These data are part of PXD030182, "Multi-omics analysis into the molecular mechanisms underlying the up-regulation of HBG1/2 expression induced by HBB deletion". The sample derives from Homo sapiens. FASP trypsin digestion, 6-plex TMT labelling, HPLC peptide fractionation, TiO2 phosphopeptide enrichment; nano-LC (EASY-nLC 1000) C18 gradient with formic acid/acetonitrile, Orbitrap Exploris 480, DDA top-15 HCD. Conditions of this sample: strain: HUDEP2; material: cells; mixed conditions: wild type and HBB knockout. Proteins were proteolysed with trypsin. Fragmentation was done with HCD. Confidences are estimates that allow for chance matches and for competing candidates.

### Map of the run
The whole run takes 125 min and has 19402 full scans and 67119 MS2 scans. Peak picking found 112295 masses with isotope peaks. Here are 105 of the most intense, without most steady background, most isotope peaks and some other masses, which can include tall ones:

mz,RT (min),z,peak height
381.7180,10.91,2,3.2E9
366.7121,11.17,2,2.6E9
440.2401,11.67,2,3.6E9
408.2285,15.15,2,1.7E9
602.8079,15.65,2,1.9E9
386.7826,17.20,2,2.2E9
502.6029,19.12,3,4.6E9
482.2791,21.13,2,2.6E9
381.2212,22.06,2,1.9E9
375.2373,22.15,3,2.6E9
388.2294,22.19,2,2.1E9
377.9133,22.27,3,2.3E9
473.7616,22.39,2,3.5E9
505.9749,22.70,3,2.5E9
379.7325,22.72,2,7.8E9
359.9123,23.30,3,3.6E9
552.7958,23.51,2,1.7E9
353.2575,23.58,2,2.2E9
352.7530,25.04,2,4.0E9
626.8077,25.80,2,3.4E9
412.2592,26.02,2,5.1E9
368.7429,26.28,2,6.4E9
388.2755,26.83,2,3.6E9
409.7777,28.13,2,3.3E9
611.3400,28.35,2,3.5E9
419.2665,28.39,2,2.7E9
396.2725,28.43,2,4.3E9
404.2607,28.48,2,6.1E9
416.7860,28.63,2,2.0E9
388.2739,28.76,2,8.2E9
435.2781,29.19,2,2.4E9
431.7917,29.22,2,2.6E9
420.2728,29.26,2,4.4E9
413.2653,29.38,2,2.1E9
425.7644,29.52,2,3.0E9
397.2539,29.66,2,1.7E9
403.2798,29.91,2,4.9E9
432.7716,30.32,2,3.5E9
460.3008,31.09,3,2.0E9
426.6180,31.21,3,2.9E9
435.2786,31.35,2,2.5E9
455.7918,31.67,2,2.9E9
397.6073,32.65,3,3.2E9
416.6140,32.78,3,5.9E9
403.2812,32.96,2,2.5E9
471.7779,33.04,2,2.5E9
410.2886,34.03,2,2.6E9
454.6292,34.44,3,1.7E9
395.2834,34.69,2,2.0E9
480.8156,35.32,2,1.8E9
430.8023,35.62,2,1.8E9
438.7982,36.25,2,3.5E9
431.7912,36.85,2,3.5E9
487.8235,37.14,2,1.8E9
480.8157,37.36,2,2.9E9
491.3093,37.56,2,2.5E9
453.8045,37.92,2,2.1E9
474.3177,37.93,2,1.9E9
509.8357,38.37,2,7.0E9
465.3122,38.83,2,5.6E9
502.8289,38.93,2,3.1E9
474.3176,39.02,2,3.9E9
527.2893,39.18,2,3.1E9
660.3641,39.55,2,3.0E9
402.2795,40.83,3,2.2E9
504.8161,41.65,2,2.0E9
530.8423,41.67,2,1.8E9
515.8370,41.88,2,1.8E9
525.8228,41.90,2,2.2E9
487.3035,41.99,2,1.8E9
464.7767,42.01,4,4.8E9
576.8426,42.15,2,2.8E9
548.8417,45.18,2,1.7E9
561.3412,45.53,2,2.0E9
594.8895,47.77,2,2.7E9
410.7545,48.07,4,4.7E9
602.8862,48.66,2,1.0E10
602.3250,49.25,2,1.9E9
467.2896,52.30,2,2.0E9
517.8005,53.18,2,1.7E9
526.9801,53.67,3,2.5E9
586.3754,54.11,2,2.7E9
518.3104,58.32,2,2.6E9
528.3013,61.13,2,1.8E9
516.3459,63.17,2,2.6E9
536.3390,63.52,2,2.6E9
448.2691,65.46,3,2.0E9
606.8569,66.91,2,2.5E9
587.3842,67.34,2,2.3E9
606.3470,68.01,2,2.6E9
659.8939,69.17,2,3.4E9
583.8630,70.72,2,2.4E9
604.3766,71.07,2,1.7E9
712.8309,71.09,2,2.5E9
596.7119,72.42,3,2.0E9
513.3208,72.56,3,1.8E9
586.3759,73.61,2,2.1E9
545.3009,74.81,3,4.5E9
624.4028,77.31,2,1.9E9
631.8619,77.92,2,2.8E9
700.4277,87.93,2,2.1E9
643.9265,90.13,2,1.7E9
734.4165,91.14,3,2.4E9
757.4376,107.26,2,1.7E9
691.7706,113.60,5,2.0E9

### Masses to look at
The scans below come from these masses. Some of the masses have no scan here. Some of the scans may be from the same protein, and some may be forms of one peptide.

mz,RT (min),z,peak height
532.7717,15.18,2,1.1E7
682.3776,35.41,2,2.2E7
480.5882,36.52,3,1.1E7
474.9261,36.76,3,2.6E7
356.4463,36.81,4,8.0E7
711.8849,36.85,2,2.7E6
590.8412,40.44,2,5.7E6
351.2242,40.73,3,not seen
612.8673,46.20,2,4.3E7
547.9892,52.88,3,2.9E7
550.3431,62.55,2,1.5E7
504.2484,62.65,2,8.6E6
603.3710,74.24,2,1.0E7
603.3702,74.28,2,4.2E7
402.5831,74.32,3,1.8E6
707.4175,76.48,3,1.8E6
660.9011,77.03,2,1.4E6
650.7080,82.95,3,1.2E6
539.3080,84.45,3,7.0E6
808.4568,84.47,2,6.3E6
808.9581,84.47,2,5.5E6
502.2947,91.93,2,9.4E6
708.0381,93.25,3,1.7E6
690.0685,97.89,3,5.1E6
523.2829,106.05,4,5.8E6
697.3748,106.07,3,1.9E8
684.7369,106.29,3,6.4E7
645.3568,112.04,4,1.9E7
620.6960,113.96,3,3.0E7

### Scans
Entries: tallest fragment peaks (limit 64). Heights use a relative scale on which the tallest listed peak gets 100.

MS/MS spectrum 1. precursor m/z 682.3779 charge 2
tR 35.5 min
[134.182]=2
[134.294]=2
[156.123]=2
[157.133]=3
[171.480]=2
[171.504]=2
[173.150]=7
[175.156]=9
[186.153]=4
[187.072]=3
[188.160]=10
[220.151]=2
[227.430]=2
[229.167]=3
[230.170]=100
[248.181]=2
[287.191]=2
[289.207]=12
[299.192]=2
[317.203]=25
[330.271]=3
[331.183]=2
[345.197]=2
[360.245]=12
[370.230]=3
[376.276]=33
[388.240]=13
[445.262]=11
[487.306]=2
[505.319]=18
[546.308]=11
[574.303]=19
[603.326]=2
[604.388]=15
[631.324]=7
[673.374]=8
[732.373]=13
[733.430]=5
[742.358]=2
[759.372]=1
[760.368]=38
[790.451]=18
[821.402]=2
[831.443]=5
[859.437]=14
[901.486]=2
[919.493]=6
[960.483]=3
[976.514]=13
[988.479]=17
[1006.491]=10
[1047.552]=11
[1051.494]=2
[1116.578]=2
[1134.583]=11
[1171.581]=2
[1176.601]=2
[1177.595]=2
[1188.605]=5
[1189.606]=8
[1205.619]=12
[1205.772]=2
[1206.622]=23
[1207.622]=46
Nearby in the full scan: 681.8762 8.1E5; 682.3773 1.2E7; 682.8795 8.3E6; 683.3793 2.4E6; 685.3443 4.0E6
Call: (+229.16)-SAGEGEVEK(+229.16)
Probability correct: 99%
Close rivals: none in contention
From: Spliceosome-associated protein CWC27 homolog (CWC27, Q6UX04)
Annotation:
mz,ion
187.072,GE internal
230.170,intact tag
289.207,a1
317.203,b1
360.245,a2
370.230,b2-H2O
376.276,y1
388.240,b2
445.262,b3
487.306,y2-H2O
505.319,y2
546.308,a4
574.303,b4
603.326,a5
604.388,y3
631.324,b5
673.374,p-H2O 2+
732.373,a6
733.430,y4
742.358,b6-H2O
760.368,b6
790.451,y5
831.443,a7
859.437,b7
901.486,y6-H2O
919.493,y6
960.483,a8
976.514,y7
988.479,b8
1047.552,y8

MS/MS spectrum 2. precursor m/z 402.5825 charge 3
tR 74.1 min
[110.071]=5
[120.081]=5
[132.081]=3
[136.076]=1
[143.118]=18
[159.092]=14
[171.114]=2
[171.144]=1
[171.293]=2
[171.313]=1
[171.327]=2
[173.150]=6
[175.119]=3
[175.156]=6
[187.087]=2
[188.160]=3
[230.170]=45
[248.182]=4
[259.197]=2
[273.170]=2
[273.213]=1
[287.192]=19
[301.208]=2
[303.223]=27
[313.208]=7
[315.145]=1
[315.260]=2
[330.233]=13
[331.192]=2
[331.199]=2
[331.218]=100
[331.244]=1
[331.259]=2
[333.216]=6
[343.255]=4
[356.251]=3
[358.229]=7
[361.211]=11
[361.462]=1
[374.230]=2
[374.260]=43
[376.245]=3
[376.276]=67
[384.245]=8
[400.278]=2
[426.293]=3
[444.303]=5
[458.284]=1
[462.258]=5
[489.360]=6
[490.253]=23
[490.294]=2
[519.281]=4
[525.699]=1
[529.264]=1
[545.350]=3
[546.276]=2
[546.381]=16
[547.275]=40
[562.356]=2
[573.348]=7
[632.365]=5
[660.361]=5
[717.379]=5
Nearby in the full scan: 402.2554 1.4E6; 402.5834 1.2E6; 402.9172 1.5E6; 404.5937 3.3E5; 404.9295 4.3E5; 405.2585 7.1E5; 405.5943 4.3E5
Call: (+229.16)-MEGIGLK(+229.16)
Probability correct: 99%
Close rivals: none in contention
From: PRA1 family protein 3 (ARL6IP5, O75915)
Annotation:
mz,ion
230.170,intact tag
330.233,y4 2+
333.216,a1
361.211,b1
376.276,y1
462.258,a2
489.360,y2
490.253,b2
519.281,a3
529.264,b3-H2O
546.381,y3
547.275,b3
632.365,a4
660.361,b4
717.379,b5

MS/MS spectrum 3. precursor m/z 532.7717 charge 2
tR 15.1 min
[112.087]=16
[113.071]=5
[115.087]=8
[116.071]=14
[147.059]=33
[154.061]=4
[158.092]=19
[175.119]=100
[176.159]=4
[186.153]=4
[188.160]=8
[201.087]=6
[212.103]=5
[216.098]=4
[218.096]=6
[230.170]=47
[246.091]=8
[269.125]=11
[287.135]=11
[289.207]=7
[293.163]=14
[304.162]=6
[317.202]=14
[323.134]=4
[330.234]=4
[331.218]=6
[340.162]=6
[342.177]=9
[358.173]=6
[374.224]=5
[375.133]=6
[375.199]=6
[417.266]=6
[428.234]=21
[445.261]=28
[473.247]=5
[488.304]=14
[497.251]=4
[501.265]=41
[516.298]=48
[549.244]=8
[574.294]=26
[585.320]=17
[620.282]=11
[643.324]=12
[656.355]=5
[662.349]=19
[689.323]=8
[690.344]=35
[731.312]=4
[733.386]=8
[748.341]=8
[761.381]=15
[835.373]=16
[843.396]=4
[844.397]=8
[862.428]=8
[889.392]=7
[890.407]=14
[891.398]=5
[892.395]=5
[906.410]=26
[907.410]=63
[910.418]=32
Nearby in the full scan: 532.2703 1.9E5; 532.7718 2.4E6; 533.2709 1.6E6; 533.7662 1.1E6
Call: [+229.1629]-SQAC[+71.0371]AER
Probability correct: 90%
Close rivals: none in contention
From: Protein DDI1 homolog 2 (DDI2, Q5TDH0) (or a close relative)
Annotation:
mz,ion
112.087,imm R-NH3
158.092,y1-NH3
175.119,y1
201.087,AE internal
218.096,AC[+71.0371]-CO internal
230.170,intact tag
246.091,AC[+71.0371] internal
287.135,y2-NH3
289.207,a1
304.162,y2
317.202,b1
358.173,y3-NH3
375.133,C[+71.0371]AE internal
375.199,y3
417.266,a2
428.234,b2-NH3
445.261,b2
488.304,a3
516.298,b3
549.244,y4
620.282,y5
662.349,a4
690.344,b4
731.312,y6-NH3
733.386,a5
748.341,y6
761.381,b5

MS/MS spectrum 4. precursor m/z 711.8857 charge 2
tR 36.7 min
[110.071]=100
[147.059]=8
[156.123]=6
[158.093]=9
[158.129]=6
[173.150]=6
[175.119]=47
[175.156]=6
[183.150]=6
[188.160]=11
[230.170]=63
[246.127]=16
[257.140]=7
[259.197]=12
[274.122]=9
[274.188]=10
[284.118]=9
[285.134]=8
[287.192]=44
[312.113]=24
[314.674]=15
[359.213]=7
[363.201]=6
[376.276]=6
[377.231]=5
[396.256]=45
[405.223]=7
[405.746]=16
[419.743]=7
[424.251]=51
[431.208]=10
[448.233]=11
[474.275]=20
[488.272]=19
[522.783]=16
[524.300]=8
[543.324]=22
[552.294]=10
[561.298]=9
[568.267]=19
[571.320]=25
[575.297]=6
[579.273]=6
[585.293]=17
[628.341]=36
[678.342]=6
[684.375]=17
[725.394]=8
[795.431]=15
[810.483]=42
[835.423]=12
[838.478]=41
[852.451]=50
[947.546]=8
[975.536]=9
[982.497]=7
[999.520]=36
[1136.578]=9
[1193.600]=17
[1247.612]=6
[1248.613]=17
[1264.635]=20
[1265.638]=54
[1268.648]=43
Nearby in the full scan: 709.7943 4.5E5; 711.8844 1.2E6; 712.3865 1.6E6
Call: [+229.1629]-GHFGPIHC[+71.0371]VR
Probability correct: 90%
Close rivals: none in contention
From: Serine-threonine kinase receptor-associated protein (STRAP, Q9Y3F4)
Annotation:
mz,ion
110.071,imm H
158.093,y1-NH3
175.119,y1
230.170,intact tag
246.127,C[+71.0371]V-CO internal
257.140,HF-CO internal
259.197,a1
274.122,C[+71.0371]V internal
274.188,y2
284.118,HC[+71.0371]-CO internal
285.134,HF internal
287.192,b1
312.113,HC[+71.0371] internal
363.201,b5 2+
396.256,a2
405.223,GPIH internal
419.743,b6 2+
424.251,b2
431.208,y3-NH3
448.233,y3
488.272,b7 2+
543.324,a3
568.267,y4-NH3
571.320,b3
575.297,b8 2+
585.293,y4
628.341,b4
725.394,b5
795.431,y6
810.483,a6
835.423,y7-NH3
838.478,b6
852.451,y7
947.546,a7
975.536,b7
982.497,y8-NH3
999.520,y8
1136.578,y9

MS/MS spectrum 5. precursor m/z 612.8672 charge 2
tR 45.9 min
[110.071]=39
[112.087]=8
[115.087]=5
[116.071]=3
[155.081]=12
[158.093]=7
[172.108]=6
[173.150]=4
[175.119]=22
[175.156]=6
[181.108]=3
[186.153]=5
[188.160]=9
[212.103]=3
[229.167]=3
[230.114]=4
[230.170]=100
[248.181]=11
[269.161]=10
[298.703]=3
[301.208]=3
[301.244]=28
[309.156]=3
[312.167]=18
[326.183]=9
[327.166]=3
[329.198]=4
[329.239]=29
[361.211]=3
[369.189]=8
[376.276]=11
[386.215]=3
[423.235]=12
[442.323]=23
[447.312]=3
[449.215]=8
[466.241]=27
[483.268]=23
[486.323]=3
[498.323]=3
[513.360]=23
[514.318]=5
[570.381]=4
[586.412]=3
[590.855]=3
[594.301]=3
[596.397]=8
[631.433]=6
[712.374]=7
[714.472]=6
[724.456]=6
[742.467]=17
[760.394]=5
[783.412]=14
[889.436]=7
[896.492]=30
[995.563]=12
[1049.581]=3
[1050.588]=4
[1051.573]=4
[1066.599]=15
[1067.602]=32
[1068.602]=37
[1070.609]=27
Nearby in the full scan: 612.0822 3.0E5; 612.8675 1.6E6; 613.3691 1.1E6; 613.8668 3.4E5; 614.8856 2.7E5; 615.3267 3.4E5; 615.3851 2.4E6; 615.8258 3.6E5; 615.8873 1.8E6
Call: (+229.16)-VLATQPGPGR
Probability correct: 99%
Close rivals: none in contention
From: RRP12-like protein (RRP12, Q5JTH9)
Annotation:
mz,ion
112.087,imm R-NH3
158.093,y1-NH3
175.119,y1
212.103,GPG internal
230.170,intact tag
301.244,a1
309.156,PGPG internal
312.167,y3-NH3
327.166,TQP internal
329.239,b1
369.189,y4-NH3
386.215,y4
442.323,b2
466.241,y5-NH3
483.268,y5
513.360,b3
594.301,y6-NH3
596.397,b4-H2O
712.374,y7
714.472,a5
724.456,b5-H2O
742.467,b5
783.412,y8
896.492,y9

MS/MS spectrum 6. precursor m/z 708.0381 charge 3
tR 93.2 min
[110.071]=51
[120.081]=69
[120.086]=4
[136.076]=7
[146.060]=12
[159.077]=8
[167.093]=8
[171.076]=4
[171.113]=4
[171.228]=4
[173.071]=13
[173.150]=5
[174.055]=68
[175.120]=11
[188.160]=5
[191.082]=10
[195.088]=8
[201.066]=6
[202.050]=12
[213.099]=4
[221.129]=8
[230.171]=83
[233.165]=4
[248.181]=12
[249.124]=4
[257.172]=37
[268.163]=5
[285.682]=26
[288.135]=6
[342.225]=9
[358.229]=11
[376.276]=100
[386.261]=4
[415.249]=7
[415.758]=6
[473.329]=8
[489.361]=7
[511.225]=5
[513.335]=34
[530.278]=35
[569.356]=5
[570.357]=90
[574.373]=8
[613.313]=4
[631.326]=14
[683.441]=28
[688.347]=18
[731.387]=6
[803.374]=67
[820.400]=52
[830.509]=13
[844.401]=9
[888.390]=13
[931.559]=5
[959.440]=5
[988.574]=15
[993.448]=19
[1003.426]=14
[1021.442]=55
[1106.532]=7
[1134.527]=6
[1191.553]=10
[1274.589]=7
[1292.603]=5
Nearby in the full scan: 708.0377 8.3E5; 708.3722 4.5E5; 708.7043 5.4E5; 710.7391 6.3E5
Call: (+229.16)-QGDTGDW(+31.99)IGTFLGHK(+229.16)
Probability correct: 90%
Close rivals: none in contention
From: Serine-threonine kinase receptor-associated protein (STRAP, Q9Y3F4)
Annotation:
mz,ion
110.071,imm H
120.081,imm F
159.077,TG internal
167.093,GH-CO internal
171.113,IG internal
195.088,GH internal
221.129,TF-CO internal
230.171,intact tag
249.124,TF internal
257.172,y2 2+
285.682,y3 2+
342.225,y4 2+
358.229,b1
376.276,y1
415.249,b2
415.758,y5 2+
513.335,y2
530.278,b3
570.357,y3
613.313,b4-H2O
631.326,b4
683.441,y4
688.347,b5
803.374,b6
830.509,y5
931.559,y6
988.574,y7
993.448,a7
1003.426,b7-H2O
1021.442,b7
1106.532,a8
1134.527,b8
1191.553,b9
1274.589,b10-H2O
1292.603,b10

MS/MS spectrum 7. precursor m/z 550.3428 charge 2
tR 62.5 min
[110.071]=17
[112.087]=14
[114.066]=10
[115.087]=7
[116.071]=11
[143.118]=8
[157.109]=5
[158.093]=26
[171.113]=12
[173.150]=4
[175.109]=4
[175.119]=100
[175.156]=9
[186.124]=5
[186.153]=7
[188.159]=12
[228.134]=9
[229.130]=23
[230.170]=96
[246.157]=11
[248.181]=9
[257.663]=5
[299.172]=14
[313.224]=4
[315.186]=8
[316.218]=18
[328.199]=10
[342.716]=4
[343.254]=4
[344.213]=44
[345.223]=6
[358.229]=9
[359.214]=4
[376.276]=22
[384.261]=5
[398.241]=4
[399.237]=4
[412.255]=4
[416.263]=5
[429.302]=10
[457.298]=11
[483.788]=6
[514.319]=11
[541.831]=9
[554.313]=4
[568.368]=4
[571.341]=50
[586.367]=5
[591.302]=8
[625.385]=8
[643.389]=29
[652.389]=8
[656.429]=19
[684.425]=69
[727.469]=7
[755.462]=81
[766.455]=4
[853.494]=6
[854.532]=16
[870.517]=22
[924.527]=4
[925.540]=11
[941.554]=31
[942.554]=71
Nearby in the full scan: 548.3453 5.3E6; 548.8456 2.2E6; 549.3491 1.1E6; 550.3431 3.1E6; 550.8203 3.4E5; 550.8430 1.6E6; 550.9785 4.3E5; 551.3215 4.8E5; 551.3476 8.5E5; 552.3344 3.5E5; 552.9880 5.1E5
Call: (+229.16)-NLGGLAVAR
Probability correct: 99%
Close rivals: none in contention
From: Transgelin-2 (TAGLN2, P37802)
Annotation:
mz,ion
112.087,imm R-NH3
143.118,LG-CO internal
157.109,y1-H2O
158.093,y1-NH3
171.113,LG internal
175.119,y1
228.134,LGG internal
229.130,y2-NH3
230.170,intact tag
246.157,y2
299.172,GGLA internal
316.218,a1
328.199,y3-NH3
344.213,b1
345.223,y3
399.237,y4-NH3
416.263,y4
429.302,a2
457.298,b2
514.319,b3
541.831,p-NH3 2+
554.313,b4-NH3
571.341,b4
586.367,y6
643.389,y7
656.429,a5
684.425,b5
727.469,a6
755.462,b6
854.532,b7

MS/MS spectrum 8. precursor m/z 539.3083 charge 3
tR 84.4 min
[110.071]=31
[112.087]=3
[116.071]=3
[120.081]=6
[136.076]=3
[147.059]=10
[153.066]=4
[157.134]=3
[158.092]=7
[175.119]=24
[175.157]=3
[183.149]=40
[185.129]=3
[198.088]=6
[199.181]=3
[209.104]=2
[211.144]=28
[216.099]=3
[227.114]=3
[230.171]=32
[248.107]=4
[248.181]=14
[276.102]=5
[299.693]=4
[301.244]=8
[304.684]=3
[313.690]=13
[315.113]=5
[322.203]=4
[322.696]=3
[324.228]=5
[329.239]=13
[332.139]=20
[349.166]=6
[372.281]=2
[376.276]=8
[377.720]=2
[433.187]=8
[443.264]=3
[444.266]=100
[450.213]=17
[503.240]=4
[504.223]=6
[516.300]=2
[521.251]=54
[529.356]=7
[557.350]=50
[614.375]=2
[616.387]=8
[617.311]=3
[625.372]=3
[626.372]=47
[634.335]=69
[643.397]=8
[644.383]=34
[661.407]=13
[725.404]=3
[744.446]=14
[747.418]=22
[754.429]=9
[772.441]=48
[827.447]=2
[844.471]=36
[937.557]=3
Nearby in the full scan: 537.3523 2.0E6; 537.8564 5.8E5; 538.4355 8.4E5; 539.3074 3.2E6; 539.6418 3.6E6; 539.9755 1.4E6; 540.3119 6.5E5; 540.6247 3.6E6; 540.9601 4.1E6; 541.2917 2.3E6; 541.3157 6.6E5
Call: [+229.1629]-VDLSQPLIATC[+71.0371]R
Probability correct: 90%
Close rivals: none in contention
From: Thiosulfate sulfurtransferase (TST, Q16762)
Annotation:
mz,ion
112.087,imm R-NH3
157.134,IA-CO internal
158.092,y1-NH3
175.119,y1
183.149,PL-CO internal
185.129,IA internal
198.088,SQ-H2O internal
211.144,PL internal
216.099,SQ internal
230.171,intact tag
248.107,TC[+71.0371]-CO internal
276.102,TC[+71.0371] internal
301.244,a1
324.228,PLI internal
329.239,b1
332.139,y2-NH3
349.166,y2
433.187,y3-NH3
444.266,b2
450.213,y3
503.240,y4-H2O
504.223,y4-NH3
521.251,y4
529.356,a3
557.350,b3
616.387,a4
617.311,y5-NH3
626.372,b4-H2O
634.335,y5
644.383,b4
744.446,a5
747.418,y6
754.429,b5-H2O
772.441,b5
827.447,y7-NH3
844.471,y7

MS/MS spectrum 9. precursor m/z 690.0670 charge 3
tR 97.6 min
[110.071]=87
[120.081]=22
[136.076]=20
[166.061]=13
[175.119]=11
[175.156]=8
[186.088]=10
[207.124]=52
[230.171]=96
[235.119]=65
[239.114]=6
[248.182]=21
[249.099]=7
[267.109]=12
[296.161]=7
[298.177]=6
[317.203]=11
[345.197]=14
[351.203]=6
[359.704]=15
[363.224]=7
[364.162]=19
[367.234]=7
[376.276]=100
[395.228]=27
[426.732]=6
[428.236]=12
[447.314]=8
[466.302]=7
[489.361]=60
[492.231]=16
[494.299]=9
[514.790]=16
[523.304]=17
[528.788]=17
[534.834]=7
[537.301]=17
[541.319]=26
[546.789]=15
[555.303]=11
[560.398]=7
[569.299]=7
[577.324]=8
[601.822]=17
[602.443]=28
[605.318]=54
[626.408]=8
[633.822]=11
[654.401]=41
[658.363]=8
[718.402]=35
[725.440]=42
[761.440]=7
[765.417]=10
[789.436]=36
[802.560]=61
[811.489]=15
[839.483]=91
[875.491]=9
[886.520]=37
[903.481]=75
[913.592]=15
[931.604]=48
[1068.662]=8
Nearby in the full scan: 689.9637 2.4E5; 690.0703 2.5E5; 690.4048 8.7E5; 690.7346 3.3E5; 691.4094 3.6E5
Call: (+229.16)-DM(+15.99)LLANPHELSLLK(+229.16)
Probability correct: 99%
Close rivals: none in contention
From: Protein DDI1 homolog 2 (DDI2, Q5TDH0)
Annotation:
mz,ion
110.071,imm H
186.088,AN internal
207.124,PH-CO internal
230.171,intact tag
235.119,PH internal
239.114,HE-CO internal
249.099,HE-H2O internal
267.109,HE internal
317.203,a1
345.197,b1
364.162,PHE internal
376.276,y1
428.236,b2-CH4SO
466.302,y6 2+
489.361,y2
492.231,b2
534.834,y7 2+
541.319,b3-CH4SO
569.299,b8 2+
577.324,a3
602.443,y3
605.318,b3
633.822,b9 2+
654.401,b4-CH4SO
718.402,b4
725.440,b5-CH4SO
761.440,a5
789.436,b5
802.560,y5
839.483,b6-CH4SO
875.491,a6
903.481,b6
913.592,y6-H2O
931.604,y6
1068.662,y7

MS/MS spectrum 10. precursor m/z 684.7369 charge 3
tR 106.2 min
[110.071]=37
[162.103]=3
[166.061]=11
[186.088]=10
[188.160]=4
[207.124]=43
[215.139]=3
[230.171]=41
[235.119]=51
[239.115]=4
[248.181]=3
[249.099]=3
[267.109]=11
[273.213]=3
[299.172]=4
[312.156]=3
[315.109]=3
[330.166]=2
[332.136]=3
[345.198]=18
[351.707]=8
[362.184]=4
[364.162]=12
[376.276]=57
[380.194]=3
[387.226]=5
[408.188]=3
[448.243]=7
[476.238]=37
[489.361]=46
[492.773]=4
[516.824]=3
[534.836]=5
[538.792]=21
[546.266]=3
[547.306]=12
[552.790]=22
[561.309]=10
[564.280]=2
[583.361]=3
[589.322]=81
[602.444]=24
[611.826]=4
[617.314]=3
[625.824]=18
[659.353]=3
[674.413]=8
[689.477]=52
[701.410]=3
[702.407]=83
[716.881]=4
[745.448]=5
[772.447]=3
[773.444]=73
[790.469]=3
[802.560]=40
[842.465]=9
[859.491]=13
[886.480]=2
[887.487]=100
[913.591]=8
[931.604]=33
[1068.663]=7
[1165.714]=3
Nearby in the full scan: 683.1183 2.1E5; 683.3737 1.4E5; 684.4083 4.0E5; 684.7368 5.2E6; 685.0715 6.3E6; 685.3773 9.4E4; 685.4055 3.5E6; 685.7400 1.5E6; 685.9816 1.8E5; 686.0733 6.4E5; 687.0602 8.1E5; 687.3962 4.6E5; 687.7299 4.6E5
Against scan 9, the neutral mass is about 15.99 Da lighter. Recurring here: that scan's b1, y1, y2, y3, y5, y6, y7 and y7 2+. Shifted by that mass: scan 9's b2 to 476.238, b3 to 589.322, b4 to 702.407, b5 to 773.444, b6 to 887.487.
Call: (+229.16)-DMLLANPHELSLLK(+229.16)
Probability correct: 99%
Close rivals: none in contention
From: Protein DDI1 homolog 2 (DDI2, Q5TDH0)
Annotation:
mz,ion
110.071,imm H
186.088,AN internal
207.124,PH-CO internal
230.171,intact tag
235.119,PH internal
239.115,HE-CO internal
249.099,HE-H2O internal
267.109,HE internal
299.172,LAN internal
312.156,ELS-H2O internal
330.166,ELS internal
345.198,b1
362.184,HEL-H2O internal
364.162,PHE internal
376.276,y1
380.194,HEL internal
448.243,a2
476.238,b2
489.361,y2
534.836,y7 2+
552.790,b8-NH3 2+
561.309,b8 2+
564.280,PHELS internal
583.361,y8 2+
589.322,b3
602.444,y3
617.314,b9-NH3 2+
625.824,b9 2+
674.413,a4
689.477,y4
702.407,b4
716.881,b11-H2O 2+
745.448,a5
773.444,b5
802.560,y5
859.491,a6
887.487,b6
913.591,y6-H2O
931.604,y6
1068.663,y7
1165.714,y8

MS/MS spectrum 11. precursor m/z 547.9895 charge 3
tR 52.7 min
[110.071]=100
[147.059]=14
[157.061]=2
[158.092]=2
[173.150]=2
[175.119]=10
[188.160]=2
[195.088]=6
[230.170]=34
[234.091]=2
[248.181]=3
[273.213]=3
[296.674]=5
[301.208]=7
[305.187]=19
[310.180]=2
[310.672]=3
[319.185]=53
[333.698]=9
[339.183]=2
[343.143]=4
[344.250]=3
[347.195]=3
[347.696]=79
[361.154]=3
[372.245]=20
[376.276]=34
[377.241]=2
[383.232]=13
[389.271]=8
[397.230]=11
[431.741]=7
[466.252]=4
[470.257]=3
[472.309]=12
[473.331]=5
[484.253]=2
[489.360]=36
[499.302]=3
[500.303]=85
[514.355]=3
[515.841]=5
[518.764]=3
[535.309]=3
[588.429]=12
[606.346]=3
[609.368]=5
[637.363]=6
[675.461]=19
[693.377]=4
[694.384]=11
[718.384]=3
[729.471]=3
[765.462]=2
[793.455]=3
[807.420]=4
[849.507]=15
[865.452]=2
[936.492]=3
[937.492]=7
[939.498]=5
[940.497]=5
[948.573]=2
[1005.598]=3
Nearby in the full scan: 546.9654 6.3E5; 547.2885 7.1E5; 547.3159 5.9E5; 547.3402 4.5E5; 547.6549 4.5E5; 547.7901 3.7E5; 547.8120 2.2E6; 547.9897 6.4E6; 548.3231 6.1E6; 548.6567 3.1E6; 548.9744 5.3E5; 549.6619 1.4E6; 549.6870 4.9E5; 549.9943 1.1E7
Call: [+229.1629]-AAQHGVC[+71.0371]SVLK[+229.1629]
Probability correct: 90%
Close rivals: none in contention
From: RRP12-like protein (RRP12, Q5JTH9)
Annotation:
mz,ion
110.071,imm H
195.088,HG internal
230.170,intact tag
273.213,a1
301.208,b1
310.180,b4-H2O 2+
310.672,b4-NH3 2+
319.185,b4 2+
339.183,b5-NH3 2+
343.143,VC[+71.0371]S-H2O internal
344.250,a2
347.696,b5 2+
361.154,VC[+71.0371]S internal
372.245,b2
376.276,y1
397.230,b6 2+
472.309,a3
484.253,b7 2+
489.360,y2
500.303,b3
518.764,b8-H2O 2+
588.429,y3
609.368,a4
637.363,b4
675.461,y4
694.384,b5
765.462,a6
793.455,b6
849.507,y5
948.573,y6
1005.598,y7

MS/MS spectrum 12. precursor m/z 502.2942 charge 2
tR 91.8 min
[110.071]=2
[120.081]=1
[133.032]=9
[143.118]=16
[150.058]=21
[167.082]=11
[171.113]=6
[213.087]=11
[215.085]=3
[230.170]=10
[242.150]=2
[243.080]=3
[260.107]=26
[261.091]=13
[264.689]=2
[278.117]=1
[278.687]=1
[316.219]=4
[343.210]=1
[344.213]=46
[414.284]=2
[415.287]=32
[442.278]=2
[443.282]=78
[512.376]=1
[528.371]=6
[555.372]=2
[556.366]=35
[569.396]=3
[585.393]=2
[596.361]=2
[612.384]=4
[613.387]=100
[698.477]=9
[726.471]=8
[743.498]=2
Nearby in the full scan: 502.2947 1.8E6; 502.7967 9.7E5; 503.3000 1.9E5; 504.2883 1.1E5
Call: (+229.16)-NVIGLQM
Probability correct: 99%
Close rivals: none in contention
From: Transgelin-2 (TAGLN2, P37802) (or a close relative)
Annotation:
mz,ion
143.118,IG-CO internal
150.058,y1
171.113,IG internal
230.170,intact tag
242.150,LQ internal
260.107,y2-H2O
261.091,y2-NH3
278.117,y2
316.219,a1
344.213,b1
415.287,a2
443.282,b2
528.371,a3
556.366,b3
585.393,a4
596.361,b4-NH3
613.387,b4
698.477,a5
726.471,b5

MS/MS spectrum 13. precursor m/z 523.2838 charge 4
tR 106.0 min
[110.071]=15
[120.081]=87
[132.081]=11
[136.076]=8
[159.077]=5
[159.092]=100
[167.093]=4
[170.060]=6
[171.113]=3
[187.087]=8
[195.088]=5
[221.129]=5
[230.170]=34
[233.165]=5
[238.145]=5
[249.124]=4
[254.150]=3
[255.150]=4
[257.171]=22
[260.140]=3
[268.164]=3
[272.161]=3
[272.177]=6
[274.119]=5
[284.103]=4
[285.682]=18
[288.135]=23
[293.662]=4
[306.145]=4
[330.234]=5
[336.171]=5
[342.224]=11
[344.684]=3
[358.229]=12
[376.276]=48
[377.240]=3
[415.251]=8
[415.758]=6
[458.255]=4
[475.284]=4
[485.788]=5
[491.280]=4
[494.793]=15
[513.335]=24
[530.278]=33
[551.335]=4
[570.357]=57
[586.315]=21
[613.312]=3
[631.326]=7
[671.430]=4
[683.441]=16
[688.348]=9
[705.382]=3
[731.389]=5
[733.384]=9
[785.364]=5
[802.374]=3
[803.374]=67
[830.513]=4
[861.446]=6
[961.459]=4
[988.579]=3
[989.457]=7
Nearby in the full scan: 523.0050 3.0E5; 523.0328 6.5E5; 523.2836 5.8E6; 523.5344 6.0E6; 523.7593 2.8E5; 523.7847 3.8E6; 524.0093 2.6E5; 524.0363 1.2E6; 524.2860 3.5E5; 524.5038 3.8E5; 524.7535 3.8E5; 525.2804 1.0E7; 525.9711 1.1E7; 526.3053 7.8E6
Against scan 6, the neutral mass is about 31.99 Da lighter. The peaks in common include that scan's y2 2+, y3, y3 2+, y4, y4 2+, y5, y5 2+ and y7. Moved by the same mass: scan 6's b7 to 989.457.
Call: (+229.16)-QGDTGDWIGTFLGHK(+229.16)
Probability correct: 99%
Close rivals: none in contention
From: Serine-threonine kinase receptor-associated protein (STRAP, Q9Y3F4)
Annotation:
mz,ion
110.071,imm H
120.081,imm F
159.077,TG internal
159.092,imm W
167.093,GH-CO internal
171.113,IG internal
195.088,GH internal
221.129,TF-CO internal
230.170,intact tag
249.124,TF internal
254.150,IGT-H2O internal
257.171,y2 2+
272.161,IGT internal
285.682,y3 2+
288.135,GTF-H2O internal
306.145,GTF internal
330.234,a1
342.224,y4 2+
358.229,b1
376.276,y1
415.251,b2
415.758,y5 2+
485.788,y7-H2O 2+
494.793,y7 2+
513.335,y2
530.278,b3
551.335,y8 2+
570.357,y3
613.312,b4-H2O
631.326,b4
683.441,y4
688.348,b5
785.364,b6-H2O
803.374,b6
830.513,y5
961.459,a7
988.579,y7
989.457,b7

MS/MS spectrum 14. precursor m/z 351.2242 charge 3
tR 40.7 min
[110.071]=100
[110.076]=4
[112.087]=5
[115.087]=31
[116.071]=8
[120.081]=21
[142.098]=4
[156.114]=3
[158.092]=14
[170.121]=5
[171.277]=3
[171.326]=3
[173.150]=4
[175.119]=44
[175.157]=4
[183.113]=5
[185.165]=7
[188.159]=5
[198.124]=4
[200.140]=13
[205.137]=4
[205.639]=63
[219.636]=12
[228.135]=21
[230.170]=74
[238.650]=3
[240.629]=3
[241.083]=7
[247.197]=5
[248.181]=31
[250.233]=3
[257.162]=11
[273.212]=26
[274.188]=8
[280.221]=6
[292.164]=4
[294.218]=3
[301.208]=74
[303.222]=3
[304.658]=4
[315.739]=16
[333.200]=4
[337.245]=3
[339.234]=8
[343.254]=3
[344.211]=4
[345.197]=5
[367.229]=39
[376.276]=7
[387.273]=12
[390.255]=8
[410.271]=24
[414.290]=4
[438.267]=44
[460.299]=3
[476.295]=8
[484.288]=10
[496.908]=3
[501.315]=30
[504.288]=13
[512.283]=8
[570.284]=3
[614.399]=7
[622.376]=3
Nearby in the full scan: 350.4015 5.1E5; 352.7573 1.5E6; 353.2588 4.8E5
Call: (+229.16)-AHINLVR
Probability correct: 99%
Close rivals: none in contention
From: RRP12-like protein (RRP12, Q5JTH9)
Annotation:
mz,ion
110.071,imm H
112.087,imm R-NH3
158.092,y1-NH3
175.119,y1
200.140,IN-CO internal
219.636,b2 2+
228.135,IN internal
230.170,intact tag
257.162,y2-NH3
273.212,a1
274.188,y2
301.208,b1
333.200,b4 2+
387.273,y3
410.271,a2
438.267,b2
484.288,y4-NH3
501.315,y4
614.399,y5

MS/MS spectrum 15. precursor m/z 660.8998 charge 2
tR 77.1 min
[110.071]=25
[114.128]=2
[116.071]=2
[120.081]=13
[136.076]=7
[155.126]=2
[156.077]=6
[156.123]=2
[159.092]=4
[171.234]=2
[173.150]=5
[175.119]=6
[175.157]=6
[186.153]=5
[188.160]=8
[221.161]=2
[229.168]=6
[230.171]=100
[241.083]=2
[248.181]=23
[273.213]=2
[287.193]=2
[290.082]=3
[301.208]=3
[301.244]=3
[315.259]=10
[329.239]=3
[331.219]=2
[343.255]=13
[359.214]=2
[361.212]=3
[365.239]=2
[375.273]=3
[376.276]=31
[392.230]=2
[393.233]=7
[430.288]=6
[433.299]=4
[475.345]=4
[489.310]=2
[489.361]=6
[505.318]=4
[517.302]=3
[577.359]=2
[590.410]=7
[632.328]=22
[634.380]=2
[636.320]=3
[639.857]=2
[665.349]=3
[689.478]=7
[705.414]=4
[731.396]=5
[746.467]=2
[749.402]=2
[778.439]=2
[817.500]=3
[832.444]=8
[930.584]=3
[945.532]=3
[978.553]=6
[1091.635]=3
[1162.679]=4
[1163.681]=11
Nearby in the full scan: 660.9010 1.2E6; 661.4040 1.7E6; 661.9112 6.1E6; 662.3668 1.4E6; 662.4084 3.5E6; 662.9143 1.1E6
Call: [+229.1629]-LC[+71.0371]DVTLK[+229.1629]
Probability correct: 90%
Close rivals: none in contention
From: Kelch-like protein 18 (KLHL18, O94889) (or a close relative)
Annotation:
mz,ion
230.171,intact tag
315.259,a1
343.255,b1
376.276,y1
489.310,a2
489.361,y2
517.302,b2
590.410,y3
632.328,b3
689.478,y4
731.396,b4
832.444,b5
945.532,b6
978.553,y6

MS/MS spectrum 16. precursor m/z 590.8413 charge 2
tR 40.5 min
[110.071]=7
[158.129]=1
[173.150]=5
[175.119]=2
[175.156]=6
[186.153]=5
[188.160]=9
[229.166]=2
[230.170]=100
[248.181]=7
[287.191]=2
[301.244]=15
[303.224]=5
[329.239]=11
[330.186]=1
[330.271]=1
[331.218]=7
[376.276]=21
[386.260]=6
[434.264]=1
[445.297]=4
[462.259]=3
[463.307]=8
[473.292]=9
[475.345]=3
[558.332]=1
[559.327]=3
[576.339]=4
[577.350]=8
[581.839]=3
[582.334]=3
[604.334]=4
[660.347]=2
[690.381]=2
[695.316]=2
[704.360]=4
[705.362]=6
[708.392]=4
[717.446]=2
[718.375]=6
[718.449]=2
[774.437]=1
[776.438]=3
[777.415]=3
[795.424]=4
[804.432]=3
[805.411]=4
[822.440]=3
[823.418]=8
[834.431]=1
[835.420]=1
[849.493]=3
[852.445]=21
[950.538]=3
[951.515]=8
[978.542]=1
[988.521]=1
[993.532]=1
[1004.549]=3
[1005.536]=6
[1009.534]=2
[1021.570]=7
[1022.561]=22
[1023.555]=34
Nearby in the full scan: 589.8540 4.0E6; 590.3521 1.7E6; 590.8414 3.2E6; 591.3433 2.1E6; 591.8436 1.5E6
Call: (+229.16)-VGSMNSK(+229.16)
Probability correct: 99%
Close rivals: none in contention
From: Kelch-like protein 18 (KLHL18, O94889)
Annotation:
mz,ion
230.170,intact tag
301.244,a1
329.239,b1
376.276,y1
386.260,b2
445.297,a3
463.307,y2
473.292,b3
576.339,a4
577.350,y3
581.839,p-H2O 2+
582.334,p-NH3 2+
604.334,b4
690.381,y4-H2O
708.392,y4
718.375,b5
777.415,y5-H2O
795.424,y5
805.411,b6
834.431,y6-H2O
835.420,y6-NH3
852.445,y6

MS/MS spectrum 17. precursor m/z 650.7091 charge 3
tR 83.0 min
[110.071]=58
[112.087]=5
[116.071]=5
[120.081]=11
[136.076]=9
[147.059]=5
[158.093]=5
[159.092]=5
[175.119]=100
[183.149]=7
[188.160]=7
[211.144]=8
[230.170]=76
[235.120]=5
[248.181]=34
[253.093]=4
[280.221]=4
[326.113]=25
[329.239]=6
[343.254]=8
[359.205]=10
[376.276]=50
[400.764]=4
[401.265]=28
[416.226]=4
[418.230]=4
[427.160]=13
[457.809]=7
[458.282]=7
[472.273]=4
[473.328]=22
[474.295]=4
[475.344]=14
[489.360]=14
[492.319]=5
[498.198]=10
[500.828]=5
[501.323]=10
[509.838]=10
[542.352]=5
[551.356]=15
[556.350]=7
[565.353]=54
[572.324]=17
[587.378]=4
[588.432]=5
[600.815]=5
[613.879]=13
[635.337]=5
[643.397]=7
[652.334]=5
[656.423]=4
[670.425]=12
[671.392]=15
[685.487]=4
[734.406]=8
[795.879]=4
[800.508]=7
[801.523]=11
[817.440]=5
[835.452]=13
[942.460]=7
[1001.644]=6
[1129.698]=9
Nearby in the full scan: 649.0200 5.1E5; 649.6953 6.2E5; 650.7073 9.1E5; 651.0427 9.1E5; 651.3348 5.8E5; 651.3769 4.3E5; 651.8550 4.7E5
Call: [+229.1629]-K[+229.1629]VDLSQPLIATC[+47.9847]R
Probability correct: 40%
Close rivals: none in contention
From: Thiosulfate sulfurtransferase (TST, Q16762), if the peptide is right
Annotation:
mz,ion
112.087,imm R-NH3
158.093,y1-NH3
175.119,y1
230.170,intact tag
326.113,y2
401.265,b3 2+
427.160,y3
457.809,b4 2+
492.319,b5-H2O 2+
498.198,y4
501.323,b5 2+
556.350,b6-H2O 2+
565.353,b6 2+
613.879,b7 2+
670.425,b8 2+
801.523,b3
1001.644,b5
1129.698,b6

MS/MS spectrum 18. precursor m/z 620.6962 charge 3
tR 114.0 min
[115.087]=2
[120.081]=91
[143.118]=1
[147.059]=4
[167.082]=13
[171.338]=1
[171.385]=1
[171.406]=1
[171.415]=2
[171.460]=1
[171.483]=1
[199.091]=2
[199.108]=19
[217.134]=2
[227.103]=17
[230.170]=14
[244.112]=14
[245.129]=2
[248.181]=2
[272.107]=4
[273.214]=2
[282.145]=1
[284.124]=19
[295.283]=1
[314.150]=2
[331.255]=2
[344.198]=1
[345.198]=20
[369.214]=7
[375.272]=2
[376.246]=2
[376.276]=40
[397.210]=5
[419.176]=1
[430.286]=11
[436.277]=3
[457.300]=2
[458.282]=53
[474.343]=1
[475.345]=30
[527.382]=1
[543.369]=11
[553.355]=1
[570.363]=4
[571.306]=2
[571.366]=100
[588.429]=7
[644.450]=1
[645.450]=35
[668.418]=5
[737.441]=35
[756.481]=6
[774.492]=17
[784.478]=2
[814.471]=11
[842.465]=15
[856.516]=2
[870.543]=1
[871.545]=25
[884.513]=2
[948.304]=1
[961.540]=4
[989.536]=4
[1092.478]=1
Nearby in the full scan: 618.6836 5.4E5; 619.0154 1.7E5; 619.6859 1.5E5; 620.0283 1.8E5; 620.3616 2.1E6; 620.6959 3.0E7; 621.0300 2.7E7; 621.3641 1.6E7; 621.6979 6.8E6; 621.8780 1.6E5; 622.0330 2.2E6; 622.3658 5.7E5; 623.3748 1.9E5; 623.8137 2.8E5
Call: [+229.1629]-DLLPC[+71.0371]FPEGLVK[+229.1629]
Probability correct: 90%
Close rivals: none in contention
From: RRP12-like protein (RRP12, Q5JTH9)
Annotation:
mz,ion
120.081,imm F
199.108,PE-CO internal
217.134,FP-CO internal
227.103,PE internal
230.170,intact tag
244.112,PC[+71.0371]-CO internal
245.129,FP internal
272.107,PC[+71.0371] internal
284.124,PEG internal
345.198,b1
376.276,y1
397.210,PEGL internal
419.176,PC[+71.0371]F internal
430.286,a2
436.277,y6 2+
458.282,b2
475.345,y2
543.369,a3
553.355,b3-H2O
571.366,b3
588.429,y3
645.450,y4
668.418,b4
756.481,y5-H2O
774.492,y5
814.471,a5
842.465,b5
871.545,y6
961.540,a6
989.536,b6

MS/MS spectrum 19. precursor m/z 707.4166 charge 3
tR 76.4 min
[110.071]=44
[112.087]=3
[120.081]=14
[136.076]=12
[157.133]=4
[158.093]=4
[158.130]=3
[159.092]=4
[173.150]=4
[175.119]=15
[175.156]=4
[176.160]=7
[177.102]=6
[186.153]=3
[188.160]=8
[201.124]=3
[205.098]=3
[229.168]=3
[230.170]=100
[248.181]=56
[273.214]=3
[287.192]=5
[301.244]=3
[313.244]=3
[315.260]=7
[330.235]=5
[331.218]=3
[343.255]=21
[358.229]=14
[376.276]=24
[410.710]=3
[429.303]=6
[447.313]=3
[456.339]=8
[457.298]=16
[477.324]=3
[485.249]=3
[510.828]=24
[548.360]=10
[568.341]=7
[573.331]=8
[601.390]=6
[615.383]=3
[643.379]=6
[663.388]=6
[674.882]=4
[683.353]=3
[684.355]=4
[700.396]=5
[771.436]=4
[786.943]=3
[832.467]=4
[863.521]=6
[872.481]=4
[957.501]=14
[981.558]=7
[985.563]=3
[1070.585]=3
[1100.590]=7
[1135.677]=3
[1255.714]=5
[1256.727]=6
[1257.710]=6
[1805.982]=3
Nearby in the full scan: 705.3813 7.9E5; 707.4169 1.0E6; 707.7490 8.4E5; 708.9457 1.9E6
Call: (+229.16)-GAVWGATLN(+0.98)K(+229.16)DATK(+229.16)
Probability correct: 99%
Close rivals: none in contention
From: Serine-threonine kinase receptor-associated protein (STRAP, Q9Y3F4)
Annotation:
mz,ion
159.092,imm W
230.170,intact tag
287.192,b1
330.235,a2
358.229,b2
376.276,y1
429.303,a3
457.298,b3
477.324,y2
510.828,y5 2+
548.360,y3
568.341,y6 2+
615.383,a4
643.379,b4
663.388,y4
700.396,b5
771.436,b6
786.943,b11 2+
832.467,y11 2+
872.481,b7
985.563,b8
1100.590,b9
1135.677,y6

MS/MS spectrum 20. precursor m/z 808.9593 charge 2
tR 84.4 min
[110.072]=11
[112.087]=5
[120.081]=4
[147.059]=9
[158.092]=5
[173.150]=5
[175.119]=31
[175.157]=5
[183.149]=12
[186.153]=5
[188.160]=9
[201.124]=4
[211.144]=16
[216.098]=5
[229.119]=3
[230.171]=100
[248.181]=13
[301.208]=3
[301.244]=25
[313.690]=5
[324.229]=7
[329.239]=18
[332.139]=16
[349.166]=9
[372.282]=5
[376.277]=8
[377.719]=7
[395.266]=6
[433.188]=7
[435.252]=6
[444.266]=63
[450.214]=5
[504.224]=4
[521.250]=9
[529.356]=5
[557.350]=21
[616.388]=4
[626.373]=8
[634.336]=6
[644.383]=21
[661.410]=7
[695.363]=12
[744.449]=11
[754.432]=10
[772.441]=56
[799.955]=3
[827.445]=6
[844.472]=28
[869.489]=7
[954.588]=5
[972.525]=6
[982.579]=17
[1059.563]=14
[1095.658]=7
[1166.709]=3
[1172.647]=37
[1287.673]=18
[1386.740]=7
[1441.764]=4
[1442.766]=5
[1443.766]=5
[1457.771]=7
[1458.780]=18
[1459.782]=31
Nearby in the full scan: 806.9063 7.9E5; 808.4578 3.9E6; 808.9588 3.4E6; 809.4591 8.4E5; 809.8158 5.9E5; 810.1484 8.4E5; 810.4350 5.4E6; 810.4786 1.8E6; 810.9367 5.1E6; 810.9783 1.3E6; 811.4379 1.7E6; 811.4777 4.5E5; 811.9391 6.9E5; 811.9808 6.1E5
Call: [+229.1629]-VDLSQPLIATC[+71.0371]R selected as M+1
Probability correct: 90%
Close rivals: none in contention
From: Thiosulfate sulfurtransferase (TST, Q16762)
Annotation:
mz,ion
112.087,imm R-NH3
158.092,y1-NH3
175.119,y1
183.149,PL-CO internal
201.124,LS internal
211.144,PL internal
216.098,SQ internal
229.119,DL internal
230.171,intact tag
301.244,a1
324.229,PLI internal
329.239,b1
332.139,y2-NH3
349.166,y2
395.266,PLIA internal
433.188,y3-NH3
444.266,b2
450.214,y3
504.224,y4-NH3
521.250,y4
529.356,a3
557.350,b3
616.388,a4
626.373,b4-H2O
634.336,y5
644.383,b4
744.449,a5
754.432,b5-H2O
772.441,b5
827.445,y7-NH3
844.472,y7
869.489,b6
954.588,a7
972.525,y8
982.579,b7
1059.563,y9
1095.658,b8
1166.709,b9
1172.647,y10
1287.673,y11

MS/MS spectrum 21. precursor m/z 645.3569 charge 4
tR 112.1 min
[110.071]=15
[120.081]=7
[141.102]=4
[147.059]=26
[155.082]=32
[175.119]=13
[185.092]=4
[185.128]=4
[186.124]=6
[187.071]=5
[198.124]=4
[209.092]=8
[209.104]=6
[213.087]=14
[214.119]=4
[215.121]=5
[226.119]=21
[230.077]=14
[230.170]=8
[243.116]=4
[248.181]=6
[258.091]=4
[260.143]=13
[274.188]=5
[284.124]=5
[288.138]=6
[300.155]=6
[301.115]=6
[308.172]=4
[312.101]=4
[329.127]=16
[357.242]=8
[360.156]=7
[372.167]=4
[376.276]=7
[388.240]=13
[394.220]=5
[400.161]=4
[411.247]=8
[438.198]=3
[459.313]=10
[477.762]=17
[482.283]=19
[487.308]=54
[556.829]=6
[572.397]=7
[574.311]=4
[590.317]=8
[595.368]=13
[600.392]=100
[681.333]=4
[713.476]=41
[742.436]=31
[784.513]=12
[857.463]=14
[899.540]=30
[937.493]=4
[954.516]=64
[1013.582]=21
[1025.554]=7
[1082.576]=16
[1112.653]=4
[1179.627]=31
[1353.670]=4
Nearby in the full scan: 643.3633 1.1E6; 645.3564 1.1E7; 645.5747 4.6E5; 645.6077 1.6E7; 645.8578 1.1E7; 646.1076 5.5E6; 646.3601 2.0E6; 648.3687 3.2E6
Call: [+229.1629]-GTVLLADNVIC[+71.0371]PGAPDFLAHVR
Probability correct: 90%
Close rivals: none in contention
From: Catechol O-methyltransferase (COMT, P21964)
Annotation:
mz,ion
110.071,imm H
120.081,imm F
155.082,PG internal
175.119,y1
185.092,PD-CO internal
185.128,LA internal
186.124,NV-CO internal
187.071,AD internal
209.104,AH internal
213.087,PD internal
214.119,NV internal
226.119,PGA internal
230.077,DN internal
230.170,intact tag
260.143,IC[+71.0371]-CO internal
274.188,y2
284.124,APD internal
288.138,IC[+71.0371] internal
300.155,LAD internal
301.115,ADN internal
308.172,AHV internal
329.127,C[+71.0371]PG internal
360.156,PDF internal
388.240,b2
394.220,y3-NH3
411.247,y3
438.198,PGAPD internal
459.313,a3
477.762,y8 2+
482.283,y4
487.308,b3
572.397,a4
590.317,y11 2+
595.368,y5
600.392,b4
681.333,PDFLAH internal
713.476,b5
742.436,y6
784.513,b6
857.463,y7
899.540,b7
937.493,y8-NH3
954.516,y8
1013.582,b8
1025.554,y9
1082.576,y10
1112.653,b9
1179.627,y11
1353.670,y12

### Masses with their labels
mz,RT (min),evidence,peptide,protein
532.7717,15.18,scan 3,[+229.1629]-SQAC[+71.0371]AER,DDI2 (or a close relative)
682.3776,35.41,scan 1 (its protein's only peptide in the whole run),(+229.16)-SAGEGEVEK(+229.16),CWC27 (rests on one peptide)
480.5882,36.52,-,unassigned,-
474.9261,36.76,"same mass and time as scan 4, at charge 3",[+229.1629]-GHFGPIHC[+71.0371]VR,STRAP
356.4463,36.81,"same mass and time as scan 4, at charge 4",[+229.1629]-GHFGPIHC[+71.0371]VR,STRAP
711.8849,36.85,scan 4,[+229.1629]-GHFGPIHC[+71.0371]VR,STRAP
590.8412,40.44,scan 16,(+229.16)-VGSMNSK(+229.16),KLHL18
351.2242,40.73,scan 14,(+229.16)-AHINLVR,RRP12
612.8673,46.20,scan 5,(+229.16)-VLATQPGPGR,RRP12
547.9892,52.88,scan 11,[+229.1629]-AAQHGVC[+71.0371]SVLK[+229.1629],RRP12
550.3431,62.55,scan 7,(+229.16)-NLGGLAVAR,TAGLN2
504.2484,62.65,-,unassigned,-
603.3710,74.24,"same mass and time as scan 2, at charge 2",(+229.16)-MEGIGLK(+229.16),ARL6IP5
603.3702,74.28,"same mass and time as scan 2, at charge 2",(+229.16)-MEGIGLK(+229.16),ARL6IP5
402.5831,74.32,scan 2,(+229.16)-MEGIGLK(+229.16),ARL6IP5
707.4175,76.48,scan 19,(+229.16)-GAVWGATLN(+0.98)K(+229.16)DATK(+229.16),STRAP
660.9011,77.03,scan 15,[+229.1629]-LC[+71.0371]DVTLK[+229.1629],KLHL18 (or a close relative)
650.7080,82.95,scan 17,[+229.1629]-K[+229.1629]VDLSQPLIATC[+47.9847]R (only a guess),"TST, if the peptide is right"
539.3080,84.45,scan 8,[+229.1629]-VDLSQPLIATC[+71.0371]R,TST
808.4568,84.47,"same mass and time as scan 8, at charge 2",[+229.1629]-VDLSQPLIATC[+71.0371]R,TST
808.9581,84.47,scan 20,[+229.1629]-VDLSQPLIATC[+71.0371]R selected as M+1,TST
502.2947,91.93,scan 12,(+229.16)-NVIGLQM,TAGLN2 (or a close relative)
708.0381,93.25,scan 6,(+229.16)-QGDTGDW(+31.99)IGTFLGHK(+229.16),STRAP
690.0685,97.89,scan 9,(+229.16)-DM(+15.99)LLANPHELSLLK(+229.16),DDI2
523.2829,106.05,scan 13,(+229.16)-QGDTGDWIGTFLGHK(+229.16),STRAP
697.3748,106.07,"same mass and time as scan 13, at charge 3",(+229.16)-QGDTGDWIGTFLGHK(+229.16),STRAP
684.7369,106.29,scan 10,(+229.16)-DMLLANPHELSLLK(+229.16),DDI2
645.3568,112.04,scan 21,[+229.1629]-GTVLLADNVIC[+71.0371]PGAPDFLAHVR,COMT
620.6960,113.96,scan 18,[+229.1629]-DLLPC[+71.0371]FPEGLVK[+229.1629],RRP12

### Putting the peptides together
- Scans 3, 9 and 10: 2 peptides of Protein DDI1 homolog 2 (DDI2, Q5TDH0). These scans cover residues 140-153 and 261-267 of its 399 residues. 1 of the peptides could also come from a close relative.
- Scans 4, 6, 13 and 19: 3 peptides of Serine-threonine kinase receptor-associated protein (STRAP, Q9Y3F4). These scans cover residues 45-73 and 263-272 of its 350 residues.
- Scans 5, 11, 14 and 18: 4 peptides of RRP12-like protein (RRP12, Q5JTH9). These scans cover residues 255-265, 313-324, 397-403 and 1129-1138 of its 1297 residues.
- Scans 7 and 12: 2 peptides of Transgelin-2 (TAGLN2, P37802). These scans cover residues 131-139 and 172-178 of its 199 residues. 1 of the peptides could also come from a close relative.
- Scans 15 and 16: 2 peptides of Kelch-like protein 18 (KLHL18, O94889). These scans cover residues 37-43 and 366-372 of its 574 residues. 1 of the peptides could also come from a close relative.